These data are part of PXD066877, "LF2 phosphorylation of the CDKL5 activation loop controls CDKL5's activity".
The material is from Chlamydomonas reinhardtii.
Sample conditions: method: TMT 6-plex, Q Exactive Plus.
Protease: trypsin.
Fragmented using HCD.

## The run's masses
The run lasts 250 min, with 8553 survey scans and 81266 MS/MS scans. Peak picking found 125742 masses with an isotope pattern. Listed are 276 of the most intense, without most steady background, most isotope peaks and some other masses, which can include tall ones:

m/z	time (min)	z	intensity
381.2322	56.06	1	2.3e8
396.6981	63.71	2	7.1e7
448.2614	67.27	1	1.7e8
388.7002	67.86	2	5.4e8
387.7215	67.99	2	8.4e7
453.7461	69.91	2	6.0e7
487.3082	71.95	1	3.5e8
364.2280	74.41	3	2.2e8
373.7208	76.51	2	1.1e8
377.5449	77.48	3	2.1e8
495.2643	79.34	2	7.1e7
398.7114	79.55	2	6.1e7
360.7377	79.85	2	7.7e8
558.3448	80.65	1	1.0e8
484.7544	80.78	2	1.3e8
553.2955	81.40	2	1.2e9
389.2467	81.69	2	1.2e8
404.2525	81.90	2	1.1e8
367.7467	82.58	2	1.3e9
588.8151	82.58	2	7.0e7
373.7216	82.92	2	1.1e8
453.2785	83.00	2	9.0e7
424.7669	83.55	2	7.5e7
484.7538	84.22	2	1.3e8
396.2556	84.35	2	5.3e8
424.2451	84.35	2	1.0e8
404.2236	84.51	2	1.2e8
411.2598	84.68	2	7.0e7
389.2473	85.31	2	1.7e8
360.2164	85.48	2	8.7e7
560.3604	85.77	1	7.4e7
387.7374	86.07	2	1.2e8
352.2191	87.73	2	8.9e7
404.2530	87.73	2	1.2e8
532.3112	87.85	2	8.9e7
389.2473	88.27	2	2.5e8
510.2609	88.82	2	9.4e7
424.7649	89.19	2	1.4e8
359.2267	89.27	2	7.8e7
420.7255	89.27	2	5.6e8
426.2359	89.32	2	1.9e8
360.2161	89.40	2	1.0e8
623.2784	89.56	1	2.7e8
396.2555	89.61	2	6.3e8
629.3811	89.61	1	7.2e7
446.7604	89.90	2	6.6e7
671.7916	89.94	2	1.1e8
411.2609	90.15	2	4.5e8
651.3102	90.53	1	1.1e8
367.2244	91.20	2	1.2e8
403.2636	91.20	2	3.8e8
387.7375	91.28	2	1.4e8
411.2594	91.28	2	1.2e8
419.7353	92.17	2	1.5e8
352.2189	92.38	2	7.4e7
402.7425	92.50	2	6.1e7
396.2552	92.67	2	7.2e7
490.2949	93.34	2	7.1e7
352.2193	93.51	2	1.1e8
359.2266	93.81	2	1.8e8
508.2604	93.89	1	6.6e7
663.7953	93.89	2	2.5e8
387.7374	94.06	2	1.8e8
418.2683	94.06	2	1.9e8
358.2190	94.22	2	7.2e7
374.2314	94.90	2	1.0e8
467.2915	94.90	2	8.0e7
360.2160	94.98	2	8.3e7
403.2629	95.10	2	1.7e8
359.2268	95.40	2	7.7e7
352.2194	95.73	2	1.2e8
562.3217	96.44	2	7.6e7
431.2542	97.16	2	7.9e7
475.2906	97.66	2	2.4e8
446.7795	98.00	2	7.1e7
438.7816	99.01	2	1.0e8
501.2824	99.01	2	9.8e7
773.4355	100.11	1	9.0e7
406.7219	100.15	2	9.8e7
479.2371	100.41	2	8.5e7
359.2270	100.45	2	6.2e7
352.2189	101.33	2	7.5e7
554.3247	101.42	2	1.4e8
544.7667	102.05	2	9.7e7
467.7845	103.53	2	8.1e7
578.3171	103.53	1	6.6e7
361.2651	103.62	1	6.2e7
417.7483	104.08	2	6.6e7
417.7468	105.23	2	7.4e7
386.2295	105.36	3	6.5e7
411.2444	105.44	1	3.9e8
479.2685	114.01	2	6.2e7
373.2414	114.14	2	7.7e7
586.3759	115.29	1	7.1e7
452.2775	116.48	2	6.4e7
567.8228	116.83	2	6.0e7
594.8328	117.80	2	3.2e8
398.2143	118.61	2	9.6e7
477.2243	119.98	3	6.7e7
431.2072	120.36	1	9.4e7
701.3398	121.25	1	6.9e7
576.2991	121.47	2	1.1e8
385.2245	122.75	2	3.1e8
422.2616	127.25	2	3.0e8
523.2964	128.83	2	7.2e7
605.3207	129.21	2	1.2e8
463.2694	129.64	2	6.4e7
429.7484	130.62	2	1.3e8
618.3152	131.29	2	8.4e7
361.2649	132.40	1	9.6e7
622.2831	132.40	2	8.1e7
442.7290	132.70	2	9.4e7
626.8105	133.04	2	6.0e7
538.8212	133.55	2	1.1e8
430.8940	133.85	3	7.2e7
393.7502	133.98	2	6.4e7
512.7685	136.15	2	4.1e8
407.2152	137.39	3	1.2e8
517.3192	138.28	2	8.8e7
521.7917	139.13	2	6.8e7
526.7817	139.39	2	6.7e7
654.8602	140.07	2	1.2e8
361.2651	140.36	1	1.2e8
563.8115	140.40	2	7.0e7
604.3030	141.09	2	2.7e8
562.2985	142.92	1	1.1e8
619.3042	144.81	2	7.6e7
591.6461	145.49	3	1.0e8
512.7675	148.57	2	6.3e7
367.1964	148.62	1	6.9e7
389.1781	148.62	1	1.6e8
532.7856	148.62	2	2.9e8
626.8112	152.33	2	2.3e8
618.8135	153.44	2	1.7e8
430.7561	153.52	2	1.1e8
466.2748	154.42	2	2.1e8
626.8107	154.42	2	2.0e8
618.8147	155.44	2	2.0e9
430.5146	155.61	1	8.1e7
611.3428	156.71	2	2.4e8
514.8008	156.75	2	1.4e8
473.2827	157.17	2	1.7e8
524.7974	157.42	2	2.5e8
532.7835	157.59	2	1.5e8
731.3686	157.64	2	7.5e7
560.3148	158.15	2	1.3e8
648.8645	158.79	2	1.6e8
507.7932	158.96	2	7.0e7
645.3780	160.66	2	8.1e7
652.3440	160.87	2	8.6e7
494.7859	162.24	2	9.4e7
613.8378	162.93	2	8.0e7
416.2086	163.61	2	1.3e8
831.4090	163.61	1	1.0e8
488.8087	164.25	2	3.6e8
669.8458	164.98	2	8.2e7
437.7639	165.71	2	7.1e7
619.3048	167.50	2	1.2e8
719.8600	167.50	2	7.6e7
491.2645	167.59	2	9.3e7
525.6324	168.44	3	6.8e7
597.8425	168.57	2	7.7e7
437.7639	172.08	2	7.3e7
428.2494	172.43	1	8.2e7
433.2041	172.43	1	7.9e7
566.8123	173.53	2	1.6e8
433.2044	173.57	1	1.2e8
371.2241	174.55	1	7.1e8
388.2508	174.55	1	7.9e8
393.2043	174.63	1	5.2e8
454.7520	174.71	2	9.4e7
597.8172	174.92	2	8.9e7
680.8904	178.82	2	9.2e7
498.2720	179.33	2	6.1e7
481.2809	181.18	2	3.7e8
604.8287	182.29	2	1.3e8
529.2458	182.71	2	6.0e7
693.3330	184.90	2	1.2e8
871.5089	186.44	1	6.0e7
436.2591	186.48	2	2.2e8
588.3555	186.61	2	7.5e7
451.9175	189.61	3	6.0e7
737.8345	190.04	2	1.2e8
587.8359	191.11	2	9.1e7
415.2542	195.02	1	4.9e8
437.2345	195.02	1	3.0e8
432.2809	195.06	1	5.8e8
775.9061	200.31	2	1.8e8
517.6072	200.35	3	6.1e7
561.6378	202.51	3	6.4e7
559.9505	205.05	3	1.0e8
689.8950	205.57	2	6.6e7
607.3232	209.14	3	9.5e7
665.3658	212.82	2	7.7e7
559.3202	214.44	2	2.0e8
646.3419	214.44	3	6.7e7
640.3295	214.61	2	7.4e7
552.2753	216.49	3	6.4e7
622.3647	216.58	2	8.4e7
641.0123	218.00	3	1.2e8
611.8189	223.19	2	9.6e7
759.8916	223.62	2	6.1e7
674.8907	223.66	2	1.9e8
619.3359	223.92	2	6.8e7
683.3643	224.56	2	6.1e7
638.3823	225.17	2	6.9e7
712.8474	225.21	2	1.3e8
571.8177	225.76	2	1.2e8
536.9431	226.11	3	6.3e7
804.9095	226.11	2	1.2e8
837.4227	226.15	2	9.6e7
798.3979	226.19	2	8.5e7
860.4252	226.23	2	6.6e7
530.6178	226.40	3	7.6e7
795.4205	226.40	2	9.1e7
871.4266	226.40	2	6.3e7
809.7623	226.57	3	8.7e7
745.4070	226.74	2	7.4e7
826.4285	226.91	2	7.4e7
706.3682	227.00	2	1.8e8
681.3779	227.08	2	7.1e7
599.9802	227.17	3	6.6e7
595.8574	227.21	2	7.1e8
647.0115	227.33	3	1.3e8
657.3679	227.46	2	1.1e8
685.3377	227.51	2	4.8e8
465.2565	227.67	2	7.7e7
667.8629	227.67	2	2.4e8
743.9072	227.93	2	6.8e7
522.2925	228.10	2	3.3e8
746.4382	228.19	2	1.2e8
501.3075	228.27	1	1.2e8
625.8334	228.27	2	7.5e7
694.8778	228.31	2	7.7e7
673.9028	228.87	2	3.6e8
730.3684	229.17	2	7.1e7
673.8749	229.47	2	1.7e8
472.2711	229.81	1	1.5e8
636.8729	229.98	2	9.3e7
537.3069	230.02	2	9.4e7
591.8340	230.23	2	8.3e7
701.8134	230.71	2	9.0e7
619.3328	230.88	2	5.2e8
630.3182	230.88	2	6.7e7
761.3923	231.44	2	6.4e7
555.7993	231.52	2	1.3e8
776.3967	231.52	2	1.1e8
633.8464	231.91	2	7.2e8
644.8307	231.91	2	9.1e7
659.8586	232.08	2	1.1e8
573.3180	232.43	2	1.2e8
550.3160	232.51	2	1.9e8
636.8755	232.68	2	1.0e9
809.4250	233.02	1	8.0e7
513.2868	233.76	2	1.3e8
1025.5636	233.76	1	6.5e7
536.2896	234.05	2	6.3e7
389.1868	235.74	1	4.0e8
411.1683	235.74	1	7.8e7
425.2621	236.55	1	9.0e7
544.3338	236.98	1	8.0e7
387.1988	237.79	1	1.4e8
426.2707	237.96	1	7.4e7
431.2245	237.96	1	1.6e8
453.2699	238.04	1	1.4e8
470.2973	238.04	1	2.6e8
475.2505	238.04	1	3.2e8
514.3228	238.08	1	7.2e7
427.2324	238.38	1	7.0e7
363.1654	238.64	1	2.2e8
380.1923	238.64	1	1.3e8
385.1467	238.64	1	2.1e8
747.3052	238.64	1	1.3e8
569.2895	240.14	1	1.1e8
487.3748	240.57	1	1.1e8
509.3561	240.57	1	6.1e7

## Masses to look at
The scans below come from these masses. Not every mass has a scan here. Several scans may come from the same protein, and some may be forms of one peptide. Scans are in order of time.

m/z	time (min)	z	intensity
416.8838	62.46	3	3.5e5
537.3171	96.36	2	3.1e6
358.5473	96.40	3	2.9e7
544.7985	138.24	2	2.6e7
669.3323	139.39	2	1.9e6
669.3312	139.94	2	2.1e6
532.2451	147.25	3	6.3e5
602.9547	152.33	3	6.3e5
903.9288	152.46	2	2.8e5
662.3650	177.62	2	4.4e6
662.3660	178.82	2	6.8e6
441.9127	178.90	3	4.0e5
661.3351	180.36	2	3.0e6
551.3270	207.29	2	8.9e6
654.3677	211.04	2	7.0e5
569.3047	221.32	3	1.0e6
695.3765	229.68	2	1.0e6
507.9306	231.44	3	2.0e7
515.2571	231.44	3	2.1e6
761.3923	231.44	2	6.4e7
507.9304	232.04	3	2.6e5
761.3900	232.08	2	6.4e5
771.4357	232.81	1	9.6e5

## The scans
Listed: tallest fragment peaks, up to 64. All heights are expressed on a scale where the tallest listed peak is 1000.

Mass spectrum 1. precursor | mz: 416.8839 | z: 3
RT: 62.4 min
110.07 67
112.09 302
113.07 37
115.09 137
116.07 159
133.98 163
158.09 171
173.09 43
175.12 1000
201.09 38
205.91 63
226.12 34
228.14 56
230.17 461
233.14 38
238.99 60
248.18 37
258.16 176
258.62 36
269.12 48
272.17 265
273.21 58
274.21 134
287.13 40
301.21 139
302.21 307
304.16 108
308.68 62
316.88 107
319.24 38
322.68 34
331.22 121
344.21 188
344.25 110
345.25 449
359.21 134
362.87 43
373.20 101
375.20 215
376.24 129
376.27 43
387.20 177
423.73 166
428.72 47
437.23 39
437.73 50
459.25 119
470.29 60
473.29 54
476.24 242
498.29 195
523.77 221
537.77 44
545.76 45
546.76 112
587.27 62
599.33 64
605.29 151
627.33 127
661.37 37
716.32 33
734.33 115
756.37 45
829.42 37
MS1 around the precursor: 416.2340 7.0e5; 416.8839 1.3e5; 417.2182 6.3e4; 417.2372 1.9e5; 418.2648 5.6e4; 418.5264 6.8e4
Peak annotations: 175.12: y1, 230.17: intact tag, 112.09: R-NH3 immonium, 476.24: y4, 375.20: y3, 498.29: b2-NH3, 387.20: b4 2+, 258.16: b2 2+, 158.09: y1-NH3, 605.29: y5, 359.21: b1, 627.33: b3-NH3, 331.22: a1, 734.33: y6, 304.16: y2, 587.27: y5-H2O, 437.73: b5 2+, 428.72: b5-H2O 2+, 756.37: b4-NH3, 537.77: b7 2+, 173.09: TA internal, 287.13: y2-NH3, 201.09: AE internal, 322.68: b3 2+, 716.32: y6-H2O
Possible sequences:
1) [TMT6plex]-EREETAER, probability 0.98

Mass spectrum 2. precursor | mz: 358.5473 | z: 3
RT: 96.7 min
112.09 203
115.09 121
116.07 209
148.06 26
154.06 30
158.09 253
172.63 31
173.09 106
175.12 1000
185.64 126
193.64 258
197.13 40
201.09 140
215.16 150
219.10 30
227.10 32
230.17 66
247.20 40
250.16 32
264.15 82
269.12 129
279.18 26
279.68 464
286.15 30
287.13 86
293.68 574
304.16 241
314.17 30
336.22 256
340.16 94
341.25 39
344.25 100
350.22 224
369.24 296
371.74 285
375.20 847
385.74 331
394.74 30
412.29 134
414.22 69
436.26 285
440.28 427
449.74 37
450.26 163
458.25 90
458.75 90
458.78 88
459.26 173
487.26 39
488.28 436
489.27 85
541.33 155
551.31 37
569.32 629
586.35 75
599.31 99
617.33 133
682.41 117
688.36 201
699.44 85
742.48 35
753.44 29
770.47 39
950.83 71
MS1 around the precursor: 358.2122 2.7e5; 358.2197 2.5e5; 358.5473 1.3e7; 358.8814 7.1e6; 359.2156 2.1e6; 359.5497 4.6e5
Peak annotations: 175.12: y1, 375.20: y3, 569.32: b3-NH3, 293.68: b3 2+, 488.28: y4, 440.28: b2-NH3, 385.74: b5 2+, 193.64: b1 2+, 158.09: y1-NH3, 304.16: y2, 350.22: b4 2+, 112.09: R-NH3 immonium, 688.36: y6, 450.26: b6 2+, 201.09: AE internal, 617.33: y5, 682.41: b4-NH3, 173.09: AE-CO internal, 599.31: y5-H2O, 287.13: y2-NH3, 699.44: b4, 586.35: b3, 230.17: intact tag, 770.47: b5, 742.48: a5, 286.15: y2-H2O, 314.17: AEL internal, 753.44: b5-NH3
Possible sequences:
1) [TMT6plex]-RAELAER, probability 0.99

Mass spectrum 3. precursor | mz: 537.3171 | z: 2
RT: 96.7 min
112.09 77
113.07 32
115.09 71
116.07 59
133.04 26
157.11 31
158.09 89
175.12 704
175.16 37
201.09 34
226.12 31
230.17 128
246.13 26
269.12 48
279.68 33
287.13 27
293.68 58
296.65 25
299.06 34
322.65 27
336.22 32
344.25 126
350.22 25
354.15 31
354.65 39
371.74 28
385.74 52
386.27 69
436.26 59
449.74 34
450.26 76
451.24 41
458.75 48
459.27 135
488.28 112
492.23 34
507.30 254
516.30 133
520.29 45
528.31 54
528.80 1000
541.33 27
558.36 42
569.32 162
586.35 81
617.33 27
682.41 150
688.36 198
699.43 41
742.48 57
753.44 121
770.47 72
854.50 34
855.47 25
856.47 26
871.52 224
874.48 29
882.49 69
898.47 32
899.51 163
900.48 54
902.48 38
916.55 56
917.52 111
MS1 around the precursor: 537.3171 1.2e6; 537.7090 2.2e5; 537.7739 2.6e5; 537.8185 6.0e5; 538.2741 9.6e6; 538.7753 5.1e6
The same neutral mass as scan 2, in a different charge state and at about the same time. Shared peaks include that scan's b4 2+, b5, b5 2+, b6 2+, y1, y4, y5 and y6.
Peak annotations: 528.80: precursor-NH3 2+, 175.12: y1, 871.52: a6, 688.36: y6, 899.51: b6, 569.32: b3-NH3, 682.41: b4-NH3, 230.17: intact tag, 753.44: b5-NH3, 488.28: y4, 158.09: y1-NH3, 586.35: b3, 112.09: R-NH3 immonium, 450.26: b6 2+, 770.47: b5, 882.49: b6-NH3, 386.27: b1, 742.48: a5, 528.31: precursor-H2O 2+, 385.74: b5 2+, 558.36: a3, 699.43: b4, 201.09: AE internal, 157.11: y1-H2O, 617.33: y5, 287.13: y2-NH3, 350.22: b4 2+
Possible sequences:
1) [TMT6plex]-RAELAER, probability 0.98

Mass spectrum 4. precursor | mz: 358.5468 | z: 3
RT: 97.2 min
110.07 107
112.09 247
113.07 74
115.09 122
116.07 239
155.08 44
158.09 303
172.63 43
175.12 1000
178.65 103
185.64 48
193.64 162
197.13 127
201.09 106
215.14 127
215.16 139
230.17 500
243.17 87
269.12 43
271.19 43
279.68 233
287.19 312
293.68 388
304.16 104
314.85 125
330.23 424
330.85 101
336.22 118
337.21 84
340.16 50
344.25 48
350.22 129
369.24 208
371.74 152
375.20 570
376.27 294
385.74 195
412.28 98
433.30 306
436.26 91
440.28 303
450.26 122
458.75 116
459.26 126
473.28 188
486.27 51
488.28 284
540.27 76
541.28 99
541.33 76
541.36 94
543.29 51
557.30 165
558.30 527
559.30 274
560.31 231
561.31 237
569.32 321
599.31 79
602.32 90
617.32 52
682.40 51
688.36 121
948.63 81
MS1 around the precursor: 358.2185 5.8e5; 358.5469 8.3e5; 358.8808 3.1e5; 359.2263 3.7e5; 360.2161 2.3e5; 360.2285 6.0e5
The same neutral mass as scan 3, at another charge and at about the same time. Recurring here: that scan's b4 2+, b5 2+, b6 2+, y1, y4, y5 and y6.
Peak annotations: 175.12: y1, 375.20: y3, 230.17: intact tag, 293.68: b3 2+, 569.32: b3-NH3, 440.28: b2-NH3, 158.09: y1-NH3, 488.28: y4, 112.09: R-NH3 immonium, 385.74: b5 2+, 193.64: b1 2+, 350.22: b4 2+, 450.26: b6 2+, 688.36: y6, 304.16: y2, 599.31: y5-H2O, 617.32: y5, 682.40: b4-NH3
Possible sequences:
1) [TMT6plex]-RAELAER, probability 0.99

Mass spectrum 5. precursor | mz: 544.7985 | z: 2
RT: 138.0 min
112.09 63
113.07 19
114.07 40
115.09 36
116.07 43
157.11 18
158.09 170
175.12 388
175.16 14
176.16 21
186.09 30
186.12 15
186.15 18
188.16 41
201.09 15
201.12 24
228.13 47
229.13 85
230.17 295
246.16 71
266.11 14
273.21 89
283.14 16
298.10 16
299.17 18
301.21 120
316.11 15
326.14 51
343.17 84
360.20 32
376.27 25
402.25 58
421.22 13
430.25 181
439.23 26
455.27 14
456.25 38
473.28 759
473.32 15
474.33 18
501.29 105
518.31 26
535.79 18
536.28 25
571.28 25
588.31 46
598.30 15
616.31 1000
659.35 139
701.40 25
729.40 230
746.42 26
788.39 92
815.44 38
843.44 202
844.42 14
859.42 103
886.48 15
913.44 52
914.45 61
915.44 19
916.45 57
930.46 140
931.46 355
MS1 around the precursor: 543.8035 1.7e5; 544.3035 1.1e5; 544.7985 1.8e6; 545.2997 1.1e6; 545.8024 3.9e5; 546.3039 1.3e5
Peak annotations: 616.31: b4, 473.28: y4, 175.12: y1, 230.17: intact tag, 729.40: b5, 843.44: b6, 430.25: b2, 158.09: y1-NH3, 659.35: y6, 301.21: b1, 501.29: b3, 788.39: y7, 273.21: a1, 229.13: y2-NH3, 343.17: y3-NH3, 246.16: y2, 112.09: R-NH3 immonium, 402.25: a2, 228.13: LN internal, 588.31: y5, 815.44: a6, 456.25: y4-NH3, 360.20: y3, 186.09: NA internal, 536.28: precursor-NH3 2+, 701.40: a5, 571.28: y5-NH3, 157.11: y1-H2O, 299.17: LNA internal, 535.79: precursor-H2O 2+, 298.10: EAD-H2O internal, 316.11: EAD internal, 598.30: b4-H2O, 201.09: EA internal, 455.27: y4-H2O
Possible sequences:
1) [TMT6plex]-AEADLNAR, probability 0.99

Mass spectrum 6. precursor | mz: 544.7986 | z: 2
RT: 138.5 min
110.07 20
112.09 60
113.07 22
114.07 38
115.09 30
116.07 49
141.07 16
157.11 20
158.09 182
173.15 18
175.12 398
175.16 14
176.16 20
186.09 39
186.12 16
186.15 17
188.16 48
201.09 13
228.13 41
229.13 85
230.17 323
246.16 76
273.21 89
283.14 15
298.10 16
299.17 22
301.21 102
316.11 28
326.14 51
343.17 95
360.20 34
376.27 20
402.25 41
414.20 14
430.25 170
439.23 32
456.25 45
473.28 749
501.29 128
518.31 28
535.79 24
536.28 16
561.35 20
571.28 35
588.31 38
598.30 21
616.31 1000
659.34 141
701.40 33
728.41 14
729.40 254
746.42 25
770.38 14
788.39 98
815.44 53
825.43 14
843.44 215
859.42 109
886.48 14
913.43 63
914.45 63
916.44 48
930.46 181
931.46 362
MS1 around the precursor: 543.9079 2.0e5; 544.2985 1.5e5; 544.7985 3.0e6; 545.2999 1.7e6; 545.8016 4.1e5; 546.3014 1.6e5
Same precursor as scan 5. Shared peaks include scan 5's b6, y1, y2, y3, y4, y5, y6 and y7.
Peak annotations: 616.31: b4, 473.28: y4, 175.12: y1, 230.17: intact tag, 729.40: b5, 843.44: b6, 158.09: y1-NH3, 430.25: b2, 659.34: y6, 501.29: b3, 301.21: b1, 788.39: y7, 343.17: y3-NH3, 273.21: a1, 229.13: y2-NH3, 246.16: y2, 112.09: R-NH3 immonium, 815.44: a6, 456.25: y4-NH3, 402.25: a2, 228.13: LN internal, 186.09: NA internal, 588.31: y5, 571.28: y5-NH3, 360.20: y3, 701.40: a5, 316.11: EAD internal, 535.79: precursor-H2O 2+, 299.17: LNA internal, 598.30: b4-H2O, 157.11: y1-H2O, 298.10: EAD-H2O internal, 536.28: precursor-NH3 2+, 414.20: ADLN internal, 770.38: y7-H2O, 825.43: b6-H2O, 201.09: EA internal
Possible sequences:
1) [TMT6plex]-AEADLNAR, probability 0.99

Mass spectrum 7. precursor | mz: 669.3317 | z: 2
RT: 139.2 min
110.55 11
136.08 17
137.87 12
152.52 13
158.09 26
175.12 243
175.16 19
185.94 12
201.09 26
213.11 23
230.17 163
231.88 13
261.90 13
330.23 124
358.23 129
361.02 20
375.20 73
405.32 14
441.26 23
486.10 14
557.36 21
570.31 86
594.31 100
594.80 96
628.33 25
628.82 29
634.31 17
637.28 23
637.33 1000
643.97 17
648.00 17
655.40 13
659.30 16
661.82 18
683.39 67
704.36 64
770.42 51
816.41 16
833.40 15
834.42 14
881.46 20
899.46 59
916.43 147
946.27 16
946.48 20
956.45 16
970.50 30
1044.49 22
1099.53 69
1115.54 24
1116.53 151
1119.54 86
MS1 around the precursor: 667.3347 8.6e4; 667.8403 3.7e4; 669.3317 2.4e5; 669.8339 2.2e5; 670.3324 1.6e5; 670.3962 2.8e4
Peak annotations: 637.33: precursor-CH4SO 2+, 175.12: y1, 230.17: intact tag, 916.43: y8-CH4SO, 358.23: b1, 330.23: a1, 570.31: b3-CH4SO, 375.20: y3, 683.39: b4-CH4SO, 704.36: y6, 899.46: b6-CH4SO, 770.42: b5-CH4SO, 970.50: b7-CH4SO, 158.09: y1-NH3, 441.26: b2-CH4SO, 634.31: b3, 816.41: b5-H2O, 833.40: y7, 834.42: b5
Possible sequences:
1) [TMT6plex]-QM[Oxidation]EISEAER, probability 0.99

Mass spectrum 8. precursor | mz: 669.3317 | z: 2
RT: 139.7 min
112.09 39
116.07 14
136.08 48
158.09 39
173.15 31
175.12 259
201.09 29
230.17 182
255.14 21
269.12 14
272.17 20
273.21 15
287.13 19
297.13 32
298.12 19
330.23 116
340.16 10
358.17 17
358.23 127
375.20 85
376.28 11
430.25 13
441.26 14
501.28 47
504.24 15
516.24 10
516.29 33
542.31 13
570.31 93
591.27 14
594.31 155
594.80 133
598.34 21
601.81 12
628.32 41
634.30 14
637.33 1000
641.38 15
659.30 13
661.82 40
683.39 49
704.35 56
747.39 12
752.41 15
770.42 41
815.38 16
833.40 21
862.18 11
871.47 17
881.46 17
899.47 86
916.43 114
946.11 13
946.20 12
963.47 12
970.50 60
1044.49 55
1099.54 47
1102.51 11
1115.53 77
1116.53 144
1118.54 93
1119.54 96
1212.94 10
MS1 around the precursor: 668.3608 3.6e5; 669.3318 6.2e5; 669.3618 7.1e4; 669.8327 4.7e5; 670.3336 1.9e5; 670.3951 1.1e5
Same precursor as scan 7. Shared peaks include that scan's b1, b3, y1, y3, y6 and y7.
Peak annotations: 637.33: precursor-CH4SO 2+, 175.12: y1, 230.17: intact tag, 358.23: b1, 330.23: a1, 916.43: y8-CH4SO, 570.31: b3-CH4SO, 899.47: b6-CH4SO, 375.20: y3, 970.50: b7-CH4SO, 704.35: y6, 683.39: b4-CH4SO, 1099.54: b8-CH4SO, 770.42: b5-CH4SO, 158.09: y1-NH3, 112.09: R-NH3 immonium, 833.40: y7, 287.13: y2-NH3, 358.17: y3-NH3, 815.38: y7-H2O, 504.24: y4, 634.30: b3, 591.27: y5, 441.26: b2-CH4SO, 963.47: b6, 747.39: b4
Possible sequences:
1) [TMT6plex]-QM[Oxidation]EISEAER, probability 0.99

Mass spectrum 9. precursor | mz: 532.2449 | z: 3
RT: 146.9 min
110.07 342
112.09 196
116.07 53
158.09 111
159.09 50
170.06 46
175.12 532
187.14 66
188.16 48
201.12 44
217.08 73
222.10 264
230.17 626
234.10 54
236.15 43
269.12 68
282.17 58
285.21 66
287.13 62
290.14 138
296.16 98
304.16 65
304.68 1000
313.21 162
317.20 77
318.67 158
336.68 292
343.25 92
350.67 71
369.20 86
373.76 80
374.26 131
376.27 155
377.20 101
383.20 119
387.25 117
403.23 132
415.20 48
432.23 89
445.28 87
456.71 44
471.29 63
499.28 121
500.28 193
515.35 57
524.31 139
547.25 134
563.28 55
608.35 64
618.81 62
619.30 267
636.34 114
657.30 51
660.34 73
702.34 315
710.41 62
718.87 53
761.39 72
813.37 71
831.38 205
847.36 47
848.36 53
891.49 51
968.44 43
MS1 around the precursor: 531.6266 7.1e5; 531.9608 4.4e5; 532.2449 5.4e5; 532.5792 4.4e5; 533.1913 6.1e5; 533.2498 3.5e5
Peak annotations: 230.17: intact tag, 175.12: y1, 110.07: H immonium, 702.34: y6-CH4SO, 619.30: y5, 831.38: y7-CH4SO, 112.09: R-NH3 immonium, 403.23: y3, 499.28: b2-CH4SO, 636.34: b3-CH4SO, 158.09: y1-NH3, 377.20: b1, 350.67: b3 2+, 304.16: y2, 287.13: y2-NH3, 563.28: b2, 159.09: W immonium, 415.20: b4 2+, 968.44: y8-CH4SO
Possible sequences:
1) [TMT6plex]-M[Oxidation]WHEM[Oxidation]SEVER, probability 0.95

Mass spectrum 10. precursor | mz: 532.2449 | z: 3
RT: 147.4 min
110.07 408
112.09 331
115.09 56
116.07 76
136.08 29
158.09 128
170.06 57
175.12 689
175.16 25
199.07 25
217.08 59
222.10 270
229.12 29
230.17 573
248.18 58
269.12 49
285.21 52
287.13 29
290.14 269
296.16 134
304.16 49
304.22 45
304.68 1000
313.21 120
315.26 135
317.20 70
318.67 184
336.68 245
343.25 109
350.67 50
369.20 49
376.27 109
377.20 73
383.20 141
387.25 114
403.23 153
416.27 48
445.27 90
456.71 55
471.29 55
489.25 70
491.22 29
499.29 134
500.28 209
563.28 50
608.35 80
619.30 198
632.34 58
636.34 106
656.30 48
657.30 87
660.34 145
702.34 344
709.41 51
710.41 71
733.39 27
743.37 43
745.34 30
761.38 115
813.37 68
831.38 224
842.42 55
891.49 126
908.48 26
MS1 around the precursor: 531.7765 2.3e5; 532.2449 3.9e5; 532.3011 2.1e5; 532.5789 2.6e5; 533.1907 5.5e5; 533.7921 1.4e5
The same precursor as scan 9. Recurring here: that scan's b1, b2, b3 2+, y1, y2, y3 and y5.
Peak annotations: 175.12: y1, 230.17: intact tag, 110.07: H immonium, 702.34: y6-CH4SO, 112.09: R-NH3 immonium, 831.38: y7-CH4SO, 619.30: y5, 403.23: y3, 499.29: b2-CH4SO, 158.09: y1-NH3, 636.34: b3-CH4SO, 377.20: b1, 563.28: b2, 350.67: b3 2+, 304.16: y2, 287.13: y2-NH3
Possible sequences:
1) [TMT6plex]-M[Oxidation]WHEM[Oxidation]SEVER, probability 0.85

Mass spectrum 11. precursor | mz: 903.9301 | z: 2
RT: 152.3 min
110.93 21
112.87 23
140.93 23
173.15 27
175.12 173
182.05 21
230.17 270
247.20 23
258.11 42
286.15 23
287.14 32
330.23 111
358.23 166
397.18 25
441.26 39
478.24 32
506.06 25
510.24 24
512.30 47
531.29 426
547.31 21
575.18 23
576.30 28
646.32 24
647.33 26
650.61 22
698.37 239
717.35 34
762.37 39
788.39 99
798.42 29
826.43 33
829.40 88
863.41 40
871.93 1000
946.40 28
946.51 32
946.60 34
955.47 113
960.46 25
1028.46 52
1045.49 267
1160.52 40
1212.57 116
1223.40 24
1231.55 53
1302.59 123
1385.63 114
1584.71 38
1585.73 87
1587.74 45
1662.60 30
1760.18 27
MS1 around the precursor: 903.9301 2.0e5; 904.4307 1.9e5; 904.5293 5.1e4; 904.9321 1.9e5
Peak annotations: 871.93: precursor-CH4SO 2+, 531.29: y4, 230.17: intact tag, 1045.49: y9, 698.37: b5-CH4SO, 175.12: y1, 358.23: b1, 1302.59: y12, 1212.57: b10-CH4SO, 1385.63: y13-CH4SO, 955.47: b7-CH4SO, 330.23: a1, 788.39: y7, 1231.55: y11, 1028.46: y9-NH3, 512.30: b3-CH4SO, 258.11: AAD internal, 1160.52: y10, 441.26: b2-CH4SO, 762.37: b5, 717.35: y6, 826.43: b6-CH4SO, 287.14: y2-NH3, 576.30: b3, 647.33: b4, 646.32: y5, 286.15: y2-H2O
Possible sequences:
1) [TMT6plex]-QM[Oxidation]AADQEAADVQER, probability 0.99

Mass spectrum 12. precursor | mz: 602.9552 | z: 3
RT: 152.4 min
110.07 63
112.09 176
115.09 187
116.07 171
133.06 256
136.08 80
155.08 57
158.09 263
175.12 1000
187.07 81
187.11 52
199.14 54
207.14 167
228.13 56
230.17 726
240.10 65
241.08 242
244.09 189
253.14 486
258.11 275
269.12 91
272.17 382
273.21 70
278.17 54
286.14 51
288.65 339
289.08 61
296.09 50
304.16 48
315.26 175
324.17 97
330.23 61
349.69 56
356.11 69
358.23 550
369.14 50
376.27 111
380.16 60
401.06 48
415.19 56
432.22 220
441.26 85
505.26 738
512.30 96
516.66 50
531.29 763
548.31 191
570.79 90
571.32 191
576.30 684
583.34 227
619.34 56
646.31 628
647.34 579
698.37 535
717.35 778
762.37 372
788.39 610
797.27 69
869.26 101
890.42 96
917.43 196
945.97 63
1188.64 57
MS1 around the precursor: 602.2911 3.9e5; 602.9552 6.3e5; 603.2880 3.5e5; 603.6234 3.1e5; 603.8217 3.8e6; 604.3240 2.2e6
Same neutral mass as scan 11, at another charge and at about the same time. Recurring here: that scan's b3, b4, b5, y1, y4, y5, y6 and y7.
Peak annotations: 175.12: y1, 717.35: y6, 531.29: y4, 505.26: b2, 230.17: intact tag, 576.30: b3, 646.31: y5, 788.39: y7, 647.34: b4, 358.23: b1, 698.37: b5-CH4SO, 762.37: b5, 258.11: QE internal, 158.09: y1-NH3, 583.34: b4-CH4SO, 432.22: y3, 917.43: y8, 548.31: a3, 244.09: DQ internal, 112.09: R-NH3 immonium, 890.42: b6, 512.30: b3-CH4SO, 441.26: b2-CH4SO, 187.07: AD internal, 240.10: QE-H2O internal, 330.23: a1, 415.19: y3-NH3, 619.34: a4, 228.13: VQ internal, 286.14: ADV internal, 304.16: y2
Possible sequences:
1) [TMT6plex]-QM[Oxidation]AADQEAADVQER, probability 0.99

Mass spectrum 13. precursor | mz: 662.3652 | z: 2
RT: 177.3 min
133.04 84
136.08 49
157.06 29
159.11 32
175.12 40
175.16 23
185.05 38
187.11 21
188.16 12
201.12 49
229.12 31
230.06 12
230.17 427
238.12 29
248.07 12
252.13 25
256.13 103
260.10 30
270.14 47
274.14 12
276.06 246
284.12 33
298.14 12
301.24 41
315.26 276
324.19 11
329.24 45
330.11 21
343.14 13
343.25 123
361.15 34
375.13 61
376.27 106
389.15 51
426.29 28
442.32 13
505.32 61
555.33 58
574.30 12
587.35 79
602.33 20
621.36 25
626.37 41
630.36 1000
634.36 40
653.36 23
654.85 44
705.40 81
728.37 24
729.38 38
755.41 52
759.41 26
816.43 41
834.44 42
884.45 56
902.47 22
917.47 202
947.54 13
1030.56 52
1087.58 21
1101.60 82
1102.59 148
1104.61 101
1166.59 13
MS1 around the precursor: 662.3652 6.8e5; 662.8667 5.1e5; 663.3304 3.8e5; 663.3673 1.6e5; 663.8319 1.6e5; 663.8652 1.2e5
Peak annotations: 630.36: precursor-CH4SO 2+, 230.17: intact tag, 315.26: a1, 917.47: y6-CH4SO, 343.25: b1, 376.27: y1, 705.40: y4, 505.32: y2, 555.33: b3-CH4SO, 884.45: b6-CH4SO, 755.41: b5-CH4SO, 834.44: y5, 626.37: b4-CH4SO, 816.43: y5-H2O, 634.36: y3, 426.29: b2-CH4SO, 653.36: precursor-H2O 2+
Possible sequences:
1) [TMT6plex]-IM[Oxidation]EAEEK[TMT6plex], probability 0.99

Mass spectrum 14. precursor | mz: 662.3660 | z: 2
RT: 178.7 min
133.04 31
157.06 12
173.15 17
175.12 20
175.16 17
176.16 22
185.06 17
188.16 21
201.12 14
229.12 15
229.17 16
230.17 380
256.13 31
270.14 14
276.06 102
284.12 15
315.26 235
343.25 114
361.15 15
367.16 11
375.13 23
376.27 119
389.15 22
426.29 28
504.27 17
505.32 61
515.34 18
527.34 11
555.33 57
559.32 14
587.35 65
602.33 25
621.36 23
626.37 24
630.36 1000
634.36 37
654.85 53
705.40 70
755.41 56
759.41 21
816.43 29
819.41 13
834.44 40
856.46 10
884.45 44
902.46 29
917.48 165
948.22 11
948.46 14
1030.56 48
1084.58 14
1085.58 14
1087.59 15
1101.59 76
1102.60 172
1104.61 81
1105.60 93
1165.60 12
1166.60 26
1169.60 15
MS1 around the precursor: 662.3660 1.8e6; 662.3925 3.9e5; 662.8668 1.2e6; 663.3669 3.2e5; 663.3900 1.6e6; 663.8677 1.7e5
Same precursor as scan 13. The peaks in common include that scan's b1, y1, y2, y3, y4 and y5.
Peak annotations: 630.36: precursor-CH4SO 2+, 230.17: intact tag, 315.26: a1, 917.48: y6-CH4SO, 376.27: y1, 343.25: b1, 705.40: y4, 505.32: y2, 555.33: b3-CH4SO, 755.41: b5-CH4SO, 884.45: b6-CH4SO, 834.44: y5, 634.36: y3, 816.43: y5-H2O, 426.29: b2-CH4SO, 626.37: b4-CH4SO, 948.46: b6, 819.41: b5
Possible sequences:
1) [TMT6plex]-IM[Oxidation]EAEEK[TMT6plex], probability 0.99

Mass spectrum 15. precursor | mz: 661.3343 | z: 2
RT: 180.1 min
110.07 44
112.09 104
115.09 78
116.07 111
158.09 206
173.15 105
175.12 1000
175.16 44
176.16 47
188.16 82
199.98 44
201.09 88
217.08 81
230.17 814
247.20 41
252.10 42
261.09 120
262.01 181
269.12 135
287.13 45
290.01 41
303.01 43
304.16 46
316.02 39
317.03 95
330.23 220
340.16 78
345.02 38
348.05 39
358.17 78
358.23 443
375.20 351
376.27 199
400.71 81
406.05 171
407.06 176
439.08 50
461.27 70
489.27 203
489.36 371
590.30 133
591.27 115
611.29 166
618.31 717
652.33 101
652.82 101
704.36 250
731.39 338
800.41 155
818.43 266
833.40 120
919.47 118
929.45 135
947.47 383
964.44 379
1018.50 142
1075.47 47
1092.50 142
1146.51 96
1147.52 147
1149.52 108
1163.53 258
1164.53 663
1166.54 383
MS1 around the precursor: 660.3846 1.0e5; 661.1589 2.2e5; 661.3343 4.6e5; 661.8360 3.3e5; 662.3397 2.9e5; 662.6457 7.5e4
Compared with scan 7, this peptide measures about 15.99 Da lighter. Recurring here: that scan's b1, y1, y3, y6 and y7. Shifted by that mass: that scan's b3 to 618.31, b5 to 818.43.
Peak annotations: 175.12: y1, 230.17: intact tag, 618.31: b3, 358.23: b1, 947.47: b6, 964.44: y8, 375.20: y3, 731.39: b4, 818.43: b5, 704.36: y6, 330.23: a1, 158.09: y1-NH3, 489.27: b2, 800.41: b5-H2O, 1018.50: b7, 929.45: b6-H2O, 833.40: y7, 261.09: ME internal, 919.47: a6, 591.27: y5, 112.09: R-NH3 immonium, 652.82: precursor-NH3 2+, 652.33: precursor-H2O 2+, 201.09: EA internal, 217.08: SE internal, 358.17: y3-NH3, 461.27: a2, 304.16: y2, 287.13: y2-NH3
Possible sequences:
1) [TMT6plex]-QMEISEAER, probability 0.99

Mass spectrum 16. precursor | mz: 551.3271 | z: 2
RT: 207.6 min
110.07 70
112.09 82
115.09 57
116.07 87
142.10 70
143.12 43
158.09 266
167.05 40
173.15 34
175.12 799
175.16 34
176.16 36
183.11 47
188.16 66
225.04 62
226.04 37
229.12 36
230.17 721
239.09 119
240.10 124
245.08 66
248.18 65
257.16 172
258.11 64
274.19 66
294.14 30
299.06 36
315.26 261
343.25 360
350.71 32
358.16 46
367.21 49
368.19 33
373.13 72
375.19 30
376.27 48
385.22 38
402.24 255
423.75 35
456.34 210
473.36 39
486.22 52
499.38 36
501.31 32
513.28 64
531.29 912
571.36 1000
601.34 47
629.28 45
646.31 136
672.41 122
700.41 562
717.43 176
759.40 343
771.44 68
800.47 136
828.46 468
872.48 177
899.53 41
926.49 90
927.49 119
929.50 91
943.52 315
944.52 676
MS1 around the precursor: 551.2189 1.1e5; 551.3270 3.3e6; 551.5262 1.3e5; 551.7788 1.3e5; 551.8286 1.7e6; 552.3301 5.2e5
Peak annotations: 571.36: b3, 531.29: y4, 175.12: y1, 230.17: intact tag, 700.41: b4, 828.46: b5, 343.25: b1, 759.40: y6, 158.09: y1-NH3, 315.26: a1, 402.24: y3, 456.34: b2, 257.16: y2-NH3, 646.31: y5, 800.47: a5, 240.10: EQ-H2O internal, 672.41: a4, 112.09: R-NH3 immonium, 373.13: DEQ internal, 274.19: y2, 245.08: DE internal, 513.28: y4-H2O, 258.11: EQ internal, 486.22: LDEQ internal, 358.16: LDE internal, 629.28: y5-NH3, 385.22: y3-NH3, 229.12: LD internal
Possible sequences:
1) [TMT6plex]-ILDEQVR, probability 0.90

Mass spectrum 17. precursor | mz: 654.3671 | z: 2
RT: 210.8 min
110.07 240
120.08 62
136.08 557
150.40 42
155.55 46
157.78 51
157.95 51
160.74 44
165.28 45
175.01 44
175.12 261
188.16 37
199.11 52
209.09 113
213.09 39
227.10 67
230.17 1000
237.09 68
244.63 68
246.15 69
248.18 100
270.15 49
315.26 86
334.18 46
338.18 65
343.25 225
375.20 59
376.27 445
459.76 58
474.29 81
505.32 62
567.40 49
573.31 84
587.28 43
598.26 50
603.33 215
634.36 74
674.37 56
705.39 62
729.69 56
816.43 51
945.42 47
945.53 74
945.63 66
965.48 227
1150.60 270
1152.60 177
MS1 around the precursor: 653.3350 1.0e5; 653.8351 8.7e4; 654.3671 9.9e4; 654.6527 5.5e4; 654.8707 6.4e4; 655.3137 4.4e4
Against scan 13, the neutral mass is about 16.00 Da lighter. The peaks in common include scan 13's b1, y1, y2, y3 and y4.
Peak annotations: 230.17: intact tag, 376.27: y1, 965.48: y6, 343.25: b1, 603.33: b3, 315.26: a1, 474.29: b2, 634.36: y3, 505.32: y2, 705.39: y4, 674.37: b4, 816.43: y5-H2O
Possible sequences:
1) [TMT6plex]-IMEAEEK[TMT6plex], probability 0.99

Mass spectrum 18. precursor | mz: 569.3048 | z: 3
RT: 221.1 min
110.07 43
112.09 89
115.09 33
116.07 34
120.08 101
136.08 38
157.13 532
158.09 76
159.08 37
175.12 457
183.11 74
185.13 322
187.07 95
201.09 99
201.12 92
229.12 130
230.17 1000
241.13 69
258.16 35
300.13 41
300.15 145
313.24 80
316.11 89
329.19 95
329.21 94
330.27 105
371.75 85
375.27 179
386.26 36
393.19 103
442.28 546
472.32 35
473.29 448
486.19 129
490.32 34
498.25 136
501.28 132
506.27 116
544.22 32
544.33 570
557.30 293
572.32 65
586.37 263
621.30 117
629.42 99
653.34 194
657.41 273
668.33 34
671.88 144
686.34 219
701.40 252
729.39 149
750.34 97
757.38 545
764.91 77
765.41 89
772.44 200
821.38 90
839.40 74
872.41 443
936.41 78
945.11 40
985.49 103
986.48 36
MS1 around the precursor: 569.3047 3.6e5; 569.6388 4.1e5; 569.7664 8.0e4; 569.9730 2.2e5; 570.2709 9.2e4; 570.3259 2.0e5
Peak annotations: 230.17: intact tag, 544.33: ADK[TMT6plex] internal, 442.28: y4-CH4SO, 757.38: y7-CH4SO, 157.13: a2, 175.12: y1, 872.41: y8-CH4SO, 185.13: b2, 557.30: y5-CH4SO, 657.41: b4, 586.37: DK[TMT6plex]L internal, 701.40: DK[TMT6plex]LD internal, 686.34: y6-CH4SO, 300.15: b3, 621.30: y5, 506.27: y4, 985.49: y9-CH4SO, 393.19: y3, 629.42: a4, 750.34: y6, 329.19: y3-CH4SO, 329.21: b4 2+, 821.38: y7, 316.11: DAE internal, 112.09: R-NH3 immonium, 936.41: y8, 158.09: y1-NH3, 258.16: y2-CH4SO
Possible sequences:
1) LADK[TMT6plex]LDAEDLAM[Oxidation]R, probability 0.99

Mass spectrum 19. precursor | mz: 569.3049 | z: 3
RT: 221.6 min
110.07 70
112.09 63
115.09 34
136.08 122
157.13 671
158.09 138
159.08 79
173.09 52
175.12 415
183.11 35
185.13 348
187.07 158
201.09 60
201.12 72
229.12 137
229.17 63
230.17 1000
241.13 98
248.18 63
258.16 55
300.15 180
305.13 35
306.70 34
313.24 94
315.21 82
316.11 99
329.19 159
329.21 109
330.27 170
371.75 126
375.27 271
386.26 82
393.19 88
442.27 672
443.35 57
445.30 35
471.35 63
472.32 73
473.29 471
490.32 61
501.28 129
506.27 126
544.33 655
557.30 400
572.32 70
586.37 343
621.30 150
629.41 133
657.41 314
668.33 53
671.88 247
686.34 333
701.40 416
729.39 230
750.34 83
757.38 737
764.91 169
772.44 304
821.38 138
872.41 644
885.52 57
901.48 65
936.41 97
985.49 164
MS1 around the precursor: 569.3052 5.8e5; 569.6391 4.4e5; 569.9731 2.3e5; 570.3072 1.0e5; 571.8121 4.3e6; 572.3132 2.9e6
The same precursor as scan 18. The peaks in common include scan 18's b4 2+, y1, y3, y4, y5, y6, y7 and y8.
Peak annotations: 230.17: intact tag, 757.38: y7-CH4SO, 442.27: y4-CH4SO, 157.13: a2, 544.33: ADK[TMT6plex] internal, 872.41: y8-CH4SO, 701.40: DK[TMT6plex]LD internal, 175.12: y1, 557.30: y5-CH4SO, 185.13: b2, 586.37: DK[TMT6plex]L internal, 686.34: y6-CH4SO, 657.41: b4, 300.15: b3, 985.49: y9-CH4SO, 329.19: y3-CH4SO, 621.30: y5, 158.09: y1-NH3, 821.38: y7, 629.41: a4, 506.27: y4, 329.21: b4 2+, 316.11: DAE internal, 936.41: y8, 393.19: y3, 750.34: y6, 112.09: R-NH3 immonium, 885.52: b6, 258.16: y2-CH4SO, 305.13: y2-NH3
Possible sequences:
1) LADK[TMT6plex]LDAEDLAM[Oxidation]R, probability 0.99

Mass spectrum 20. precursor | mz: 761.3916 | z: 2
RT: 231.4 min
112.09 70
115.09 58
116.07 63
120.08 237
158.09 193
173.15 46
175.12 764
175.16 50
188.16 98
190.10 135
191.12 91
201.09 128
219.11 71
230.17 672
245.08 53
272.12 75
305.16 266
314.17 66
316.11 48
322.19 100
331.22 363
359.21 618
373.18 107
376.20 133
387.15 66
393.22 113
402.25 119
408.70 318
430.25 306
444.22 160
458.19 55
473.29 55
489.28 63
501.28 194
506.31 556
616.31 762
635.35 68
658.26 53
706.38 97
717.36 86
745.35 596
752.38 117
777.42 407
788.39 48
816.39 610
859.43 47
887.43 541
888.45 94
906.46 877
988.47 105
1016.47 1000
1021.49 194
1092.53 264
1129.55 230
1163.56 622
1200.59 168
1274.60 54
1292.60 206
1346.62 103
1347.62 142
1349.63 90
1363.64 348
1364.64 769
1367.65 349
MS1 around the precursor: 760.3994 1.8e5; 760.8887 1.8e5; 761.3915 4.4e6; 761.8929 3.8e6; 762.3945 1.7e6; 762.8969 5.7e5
Peak annotations: 1016.47: b8, 906.46: y8, 175.12: y1, 616.31: b4, 230.17: intact tag, 1163.56: y11, 359.21: b1, 816.39: b6, 745.35: b5, 506.31: y4, 887.43: b7, 777.42: y7, 331.22: a1, 430.25: b2, 305.16: y2-NH3, 1092.53: y10, 120.08: F immonium, 1129.55: b9, 1021.49: y9, 501.28: b3, 158.09: y1-NH3, 1200.59: b10, 376.20: y3-NH3, 201.09: EA internal, 402.25: a2, 752.38: precursor-H2O 2+, 393.22: y3, 988.47: a8, 322.19: y2, 706.38: y6, 888.45: y8-H2O, 191.12: AF-CO internal, 717.36: a5, 272.12: EAA internal, 219.11: AF internal, 112.09: R-NH3 immonium, 635.35: y5, 314.17: AEL internal, 387.15: AADE internal, 489.28: y4-NH3, 473.29: a3, 245.08: DE internal, 788.39: a6, 316.11: ADE internal, 859.43: a7
Possible sequences:
1) [TMT6plex]-EAADEAAELAFR, probability 0.99

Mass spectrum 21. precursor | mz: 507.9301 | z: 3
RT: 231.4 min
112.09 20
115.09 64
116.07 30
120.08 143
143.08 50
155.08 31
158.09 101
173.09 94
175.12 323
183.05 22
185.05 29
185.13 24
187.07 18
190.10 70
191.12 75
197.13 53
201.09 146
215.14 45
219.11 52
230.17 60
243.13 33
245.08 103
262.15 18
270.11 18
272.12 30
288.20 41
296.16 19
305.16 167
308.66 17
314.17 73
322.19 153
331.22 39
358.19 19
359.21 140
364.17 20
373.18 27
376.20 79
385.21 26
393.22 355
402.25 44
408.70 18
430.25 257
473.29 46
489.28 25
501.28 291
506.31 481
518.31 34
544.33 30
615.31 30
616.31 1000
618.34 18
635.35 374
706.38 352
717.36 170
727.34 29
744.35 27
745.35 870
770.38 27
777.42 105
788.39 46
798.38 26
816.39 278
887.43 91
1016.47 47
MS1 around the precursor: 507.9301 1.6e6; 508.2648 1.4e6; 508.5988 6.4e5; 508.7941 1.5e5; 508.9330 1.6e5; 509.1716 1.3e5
The same neutral mass as scan 20, at another charge and at about the same time. Recurring here: scan 20's b8, y1, y2, y3, y4, y5, y6 and y7.
Peak annotations: 616.31: b4, 745.35: b5, 506.31: y4, 635.35: y5, 393.22: y3, 706.38: y6, 175.12: y1, 501.28: b3, 816.39: b6, 430.25: b2, 717.36: a5, 305.16: y2-NH3, 322.19: y2, 201.09: EA internal, 120.08: F immonium, 359.21: b1, 777.42: y7, 245.08: DE internal, 158.09: y1-NH3, 173.09: EA-CO internal, 887.43: b7, 376.20: y3-NH3, 191.12: AF-CO internal, 314.17: AEL internal, 115.09: AA-CO internal, 230.17: intact tag, 219.11: AF internal, 143.08: AA internal, 1016.47: b8, 473.29: a3, 788.39: a6, 215.14: EL-CO internal, 402.25: a2, 331.22: a1, 243.13: EL internal, 272.12: EAA internal, 727.34: b5-H2O, 798.38: b6-H2O, 385.21: AAEL internal, 489.28: y4-NH3, 185.13: LA internal, 112.09: R-NH3 immonium, 296.16: AEL-H2O internal, 187.07: AD internal
Possible sequences:
1) [TMT6plex]-EAADEAAELAFR, probability 0.99

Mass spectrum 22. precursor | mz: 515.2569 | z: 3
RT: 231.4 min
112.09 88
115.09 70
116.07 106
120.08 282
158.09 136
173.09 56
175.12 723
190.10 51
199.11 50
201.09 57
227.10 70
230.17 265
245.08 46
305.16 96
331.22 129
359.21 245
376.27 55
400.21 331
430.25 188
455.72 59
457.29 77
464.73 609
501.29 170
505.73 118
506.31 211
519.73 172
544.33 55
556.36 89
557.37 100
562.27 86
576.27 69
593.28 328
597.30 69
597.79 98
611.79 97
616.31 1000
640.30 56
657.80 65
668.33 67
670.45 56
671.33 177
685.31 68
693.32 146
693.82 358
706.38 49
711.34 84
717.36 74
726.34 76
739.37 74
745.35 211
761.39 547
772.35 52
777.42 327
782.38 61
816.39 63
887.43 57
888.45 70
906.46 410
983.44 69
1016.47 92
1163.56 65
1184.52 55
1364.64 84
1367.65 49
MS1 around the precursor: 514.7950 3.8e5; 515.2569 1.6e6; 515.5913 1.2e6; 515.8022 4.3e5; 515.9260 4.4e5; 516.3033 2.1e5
Relative to scan 20, the neutral mass is about 21.98 Da heavier. Shared peaks include scan 20's b2, b3, b4, b5, b6, b7, y1 and y4.
Peak annotations: 616.31: b4, 175.12: y1, 464.73: y8 2+, 400.21: y7 2+, 593.28: y11 2+, 120.08: F immonium, 230.17: intact tag, 359.21: b1, 506.31: y4, 745.35: b5, 430.25: b2, 501.29: b3, 158.09: y1-NH3, 331.22: a1, 305.16: y2-NH3, 112.09: R-NH3 immonium, 711.34: y6-NH3, 717.36: a5, 816.39: b6, 782.38: y7-NH3, 455.72: y8-H2O 2+, 887.43: b7, 201.09: EA internal, 640.30: y5-NH3, 173.09: EA-CO internal, 245.08: DE internal
Possible sequences:
1) [TMT6plex]-EAADEAAELAFR and a sodium ion in place of a proton (+21.982 Da), position not fixed by the fragments, probability 0.90

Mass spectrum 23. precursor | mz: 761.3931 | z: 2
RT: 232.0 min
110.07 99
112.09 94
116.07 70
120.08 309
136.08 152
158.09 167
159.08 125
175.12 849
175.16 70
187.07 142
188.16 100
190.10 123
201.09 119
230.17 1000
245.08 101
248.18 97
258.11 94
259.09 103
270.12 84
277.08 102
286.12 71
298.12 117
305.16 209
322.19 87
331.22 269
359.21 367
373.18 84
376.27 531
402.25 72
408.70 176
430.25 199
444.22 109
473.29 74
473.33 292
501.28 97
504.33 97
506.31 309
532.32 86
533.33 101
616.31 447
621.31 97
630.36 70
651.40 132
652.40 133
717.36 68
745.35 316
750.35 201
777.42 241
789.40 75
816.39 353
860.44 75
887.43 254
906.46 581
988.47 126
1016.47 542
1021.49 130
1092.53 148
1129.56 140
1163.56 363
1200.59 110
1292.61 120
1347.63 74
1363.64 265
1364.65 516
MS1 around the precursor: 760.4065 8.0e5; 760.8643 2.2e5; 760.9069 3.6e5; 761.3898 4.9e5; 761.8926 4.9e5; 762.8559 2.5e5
The same precursor as scan 20. Recurring here: scan 20's y1, y2, y4, y7, y8, y9, y10 and y11.
Peak annotations: 230.17: intact tag, 175.12: y1, 906.46: y8, 1016.47: b8, 616.31: b4, 359.21: b1, 1163.56: y11, 816.39: b6, 745.35: b5, 506.31: y4, 120.08: F immonium, 331.22: a1, 887.43: b7, 777.42: y7, 305.16: y2-NH3, 430.25: b2, 158.09: y1-NH3, 1092.53: y10, 187.07: AD internal, 1129.56: b9, 1021.49: y9, 988.47: a8, 159.08: AD-CO internal, 201.09: EA internal, 1200.59: b10, 245.08: DE internal, 501.28: b3, 112.09: R-NH3 immonium, 258.11: AAD internal, 322.19: y2, 473.29: a3, 402.25: a2, 717.36: a5
Possible sequences:
1) [TMT6plex]-EAADEAAELAFR, probability 0.99

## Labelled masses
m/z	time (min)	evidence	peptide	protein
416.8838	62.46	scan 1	[TMT6plex]-EREETAER	CFAP53
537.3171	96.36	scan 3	[TMT6plex]-RAELAER	CFAP53
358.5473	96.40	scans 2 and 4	[TMT6plex]-RAELAER	CFAP53
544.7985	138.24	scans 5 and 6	[TMT6plex]-AEADLNAR	CFAP53
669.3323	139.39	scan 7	[TMT6plex]-QM[Oxidation]EISEAER	CFAP53
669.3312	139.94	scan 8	[TMT6plex]-QM[Oxidation]EISEAER	CFAP53
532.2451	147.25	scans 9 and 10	[TMT6plex]-M[Oxidation]WHEM[Oxidation]SEVER	CFAP53
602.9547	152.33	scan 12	[TMT6plex]-QM[Oxidation]AADQEAADVQER	CFAP53
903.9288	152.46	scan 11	[TMT6plex]-QM[Oxidation]AADQEAADVQER	CFAP53
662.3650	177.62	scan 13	[TMT6plex]-IM[Oxidation]EAEEK[TMT6plex]	CFAP53
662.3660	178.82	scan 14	[TMT6plex]-IM[Oxidation]EAEEK[TMT6plex]	CFAP53
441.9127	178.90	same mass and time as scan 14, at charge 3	[TMT6plex]-IM[Oxidation]EAEEK[TMT6plex]	CFAP53
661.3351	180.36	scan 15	[TMT6plex]-QMEISEAER	CFAP53
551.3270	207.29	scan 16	[TMT6plex]-ILDEQVR	CFAP53
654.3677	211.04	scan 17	[TMT6plex]-IMEAEEK[TMT6plex]	CFAP53
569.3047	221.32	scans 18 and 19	LADK[TMT6plex]LDAEDLAM[Oxidation]R	CFAP53
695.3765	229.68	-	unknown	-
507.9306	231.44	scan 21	[TMT6plex]-EAADEAAELAFR	CFAP53
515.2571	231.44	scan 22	[TMT6plex]-EAADEAAELAFR with a sodium ion in place of a proton (+21.982 Da); the site is not settled	CFAP53
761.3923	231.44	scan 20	[TMT6plex]-EAADEAAELAFR	CFAP53
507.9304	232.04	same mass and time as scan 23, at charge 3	[TMT6plex]-EAADEAAELAFR	CFAP53
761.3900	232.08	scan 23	[TMT6plex]-EAADEAAELAFR	CFAP53
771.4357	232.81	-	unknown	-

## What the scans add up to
- Scans 1, 2, 3, 4, 5, 6, 7, 8, 9, 10, 11, 12, 13, 14, 15, 16, 17, 18, 19, 20, 21, 22 and 23: 10 peptides of Cilia- and flagella-associated protein 53 (CFAP53, A8IRJ7). These scans cover residues 65-72, 76-88, 102-108, 167-173, 175-184, 208-214, 240-253, 271-279, 296-307 and 328-335 of its 482 residues.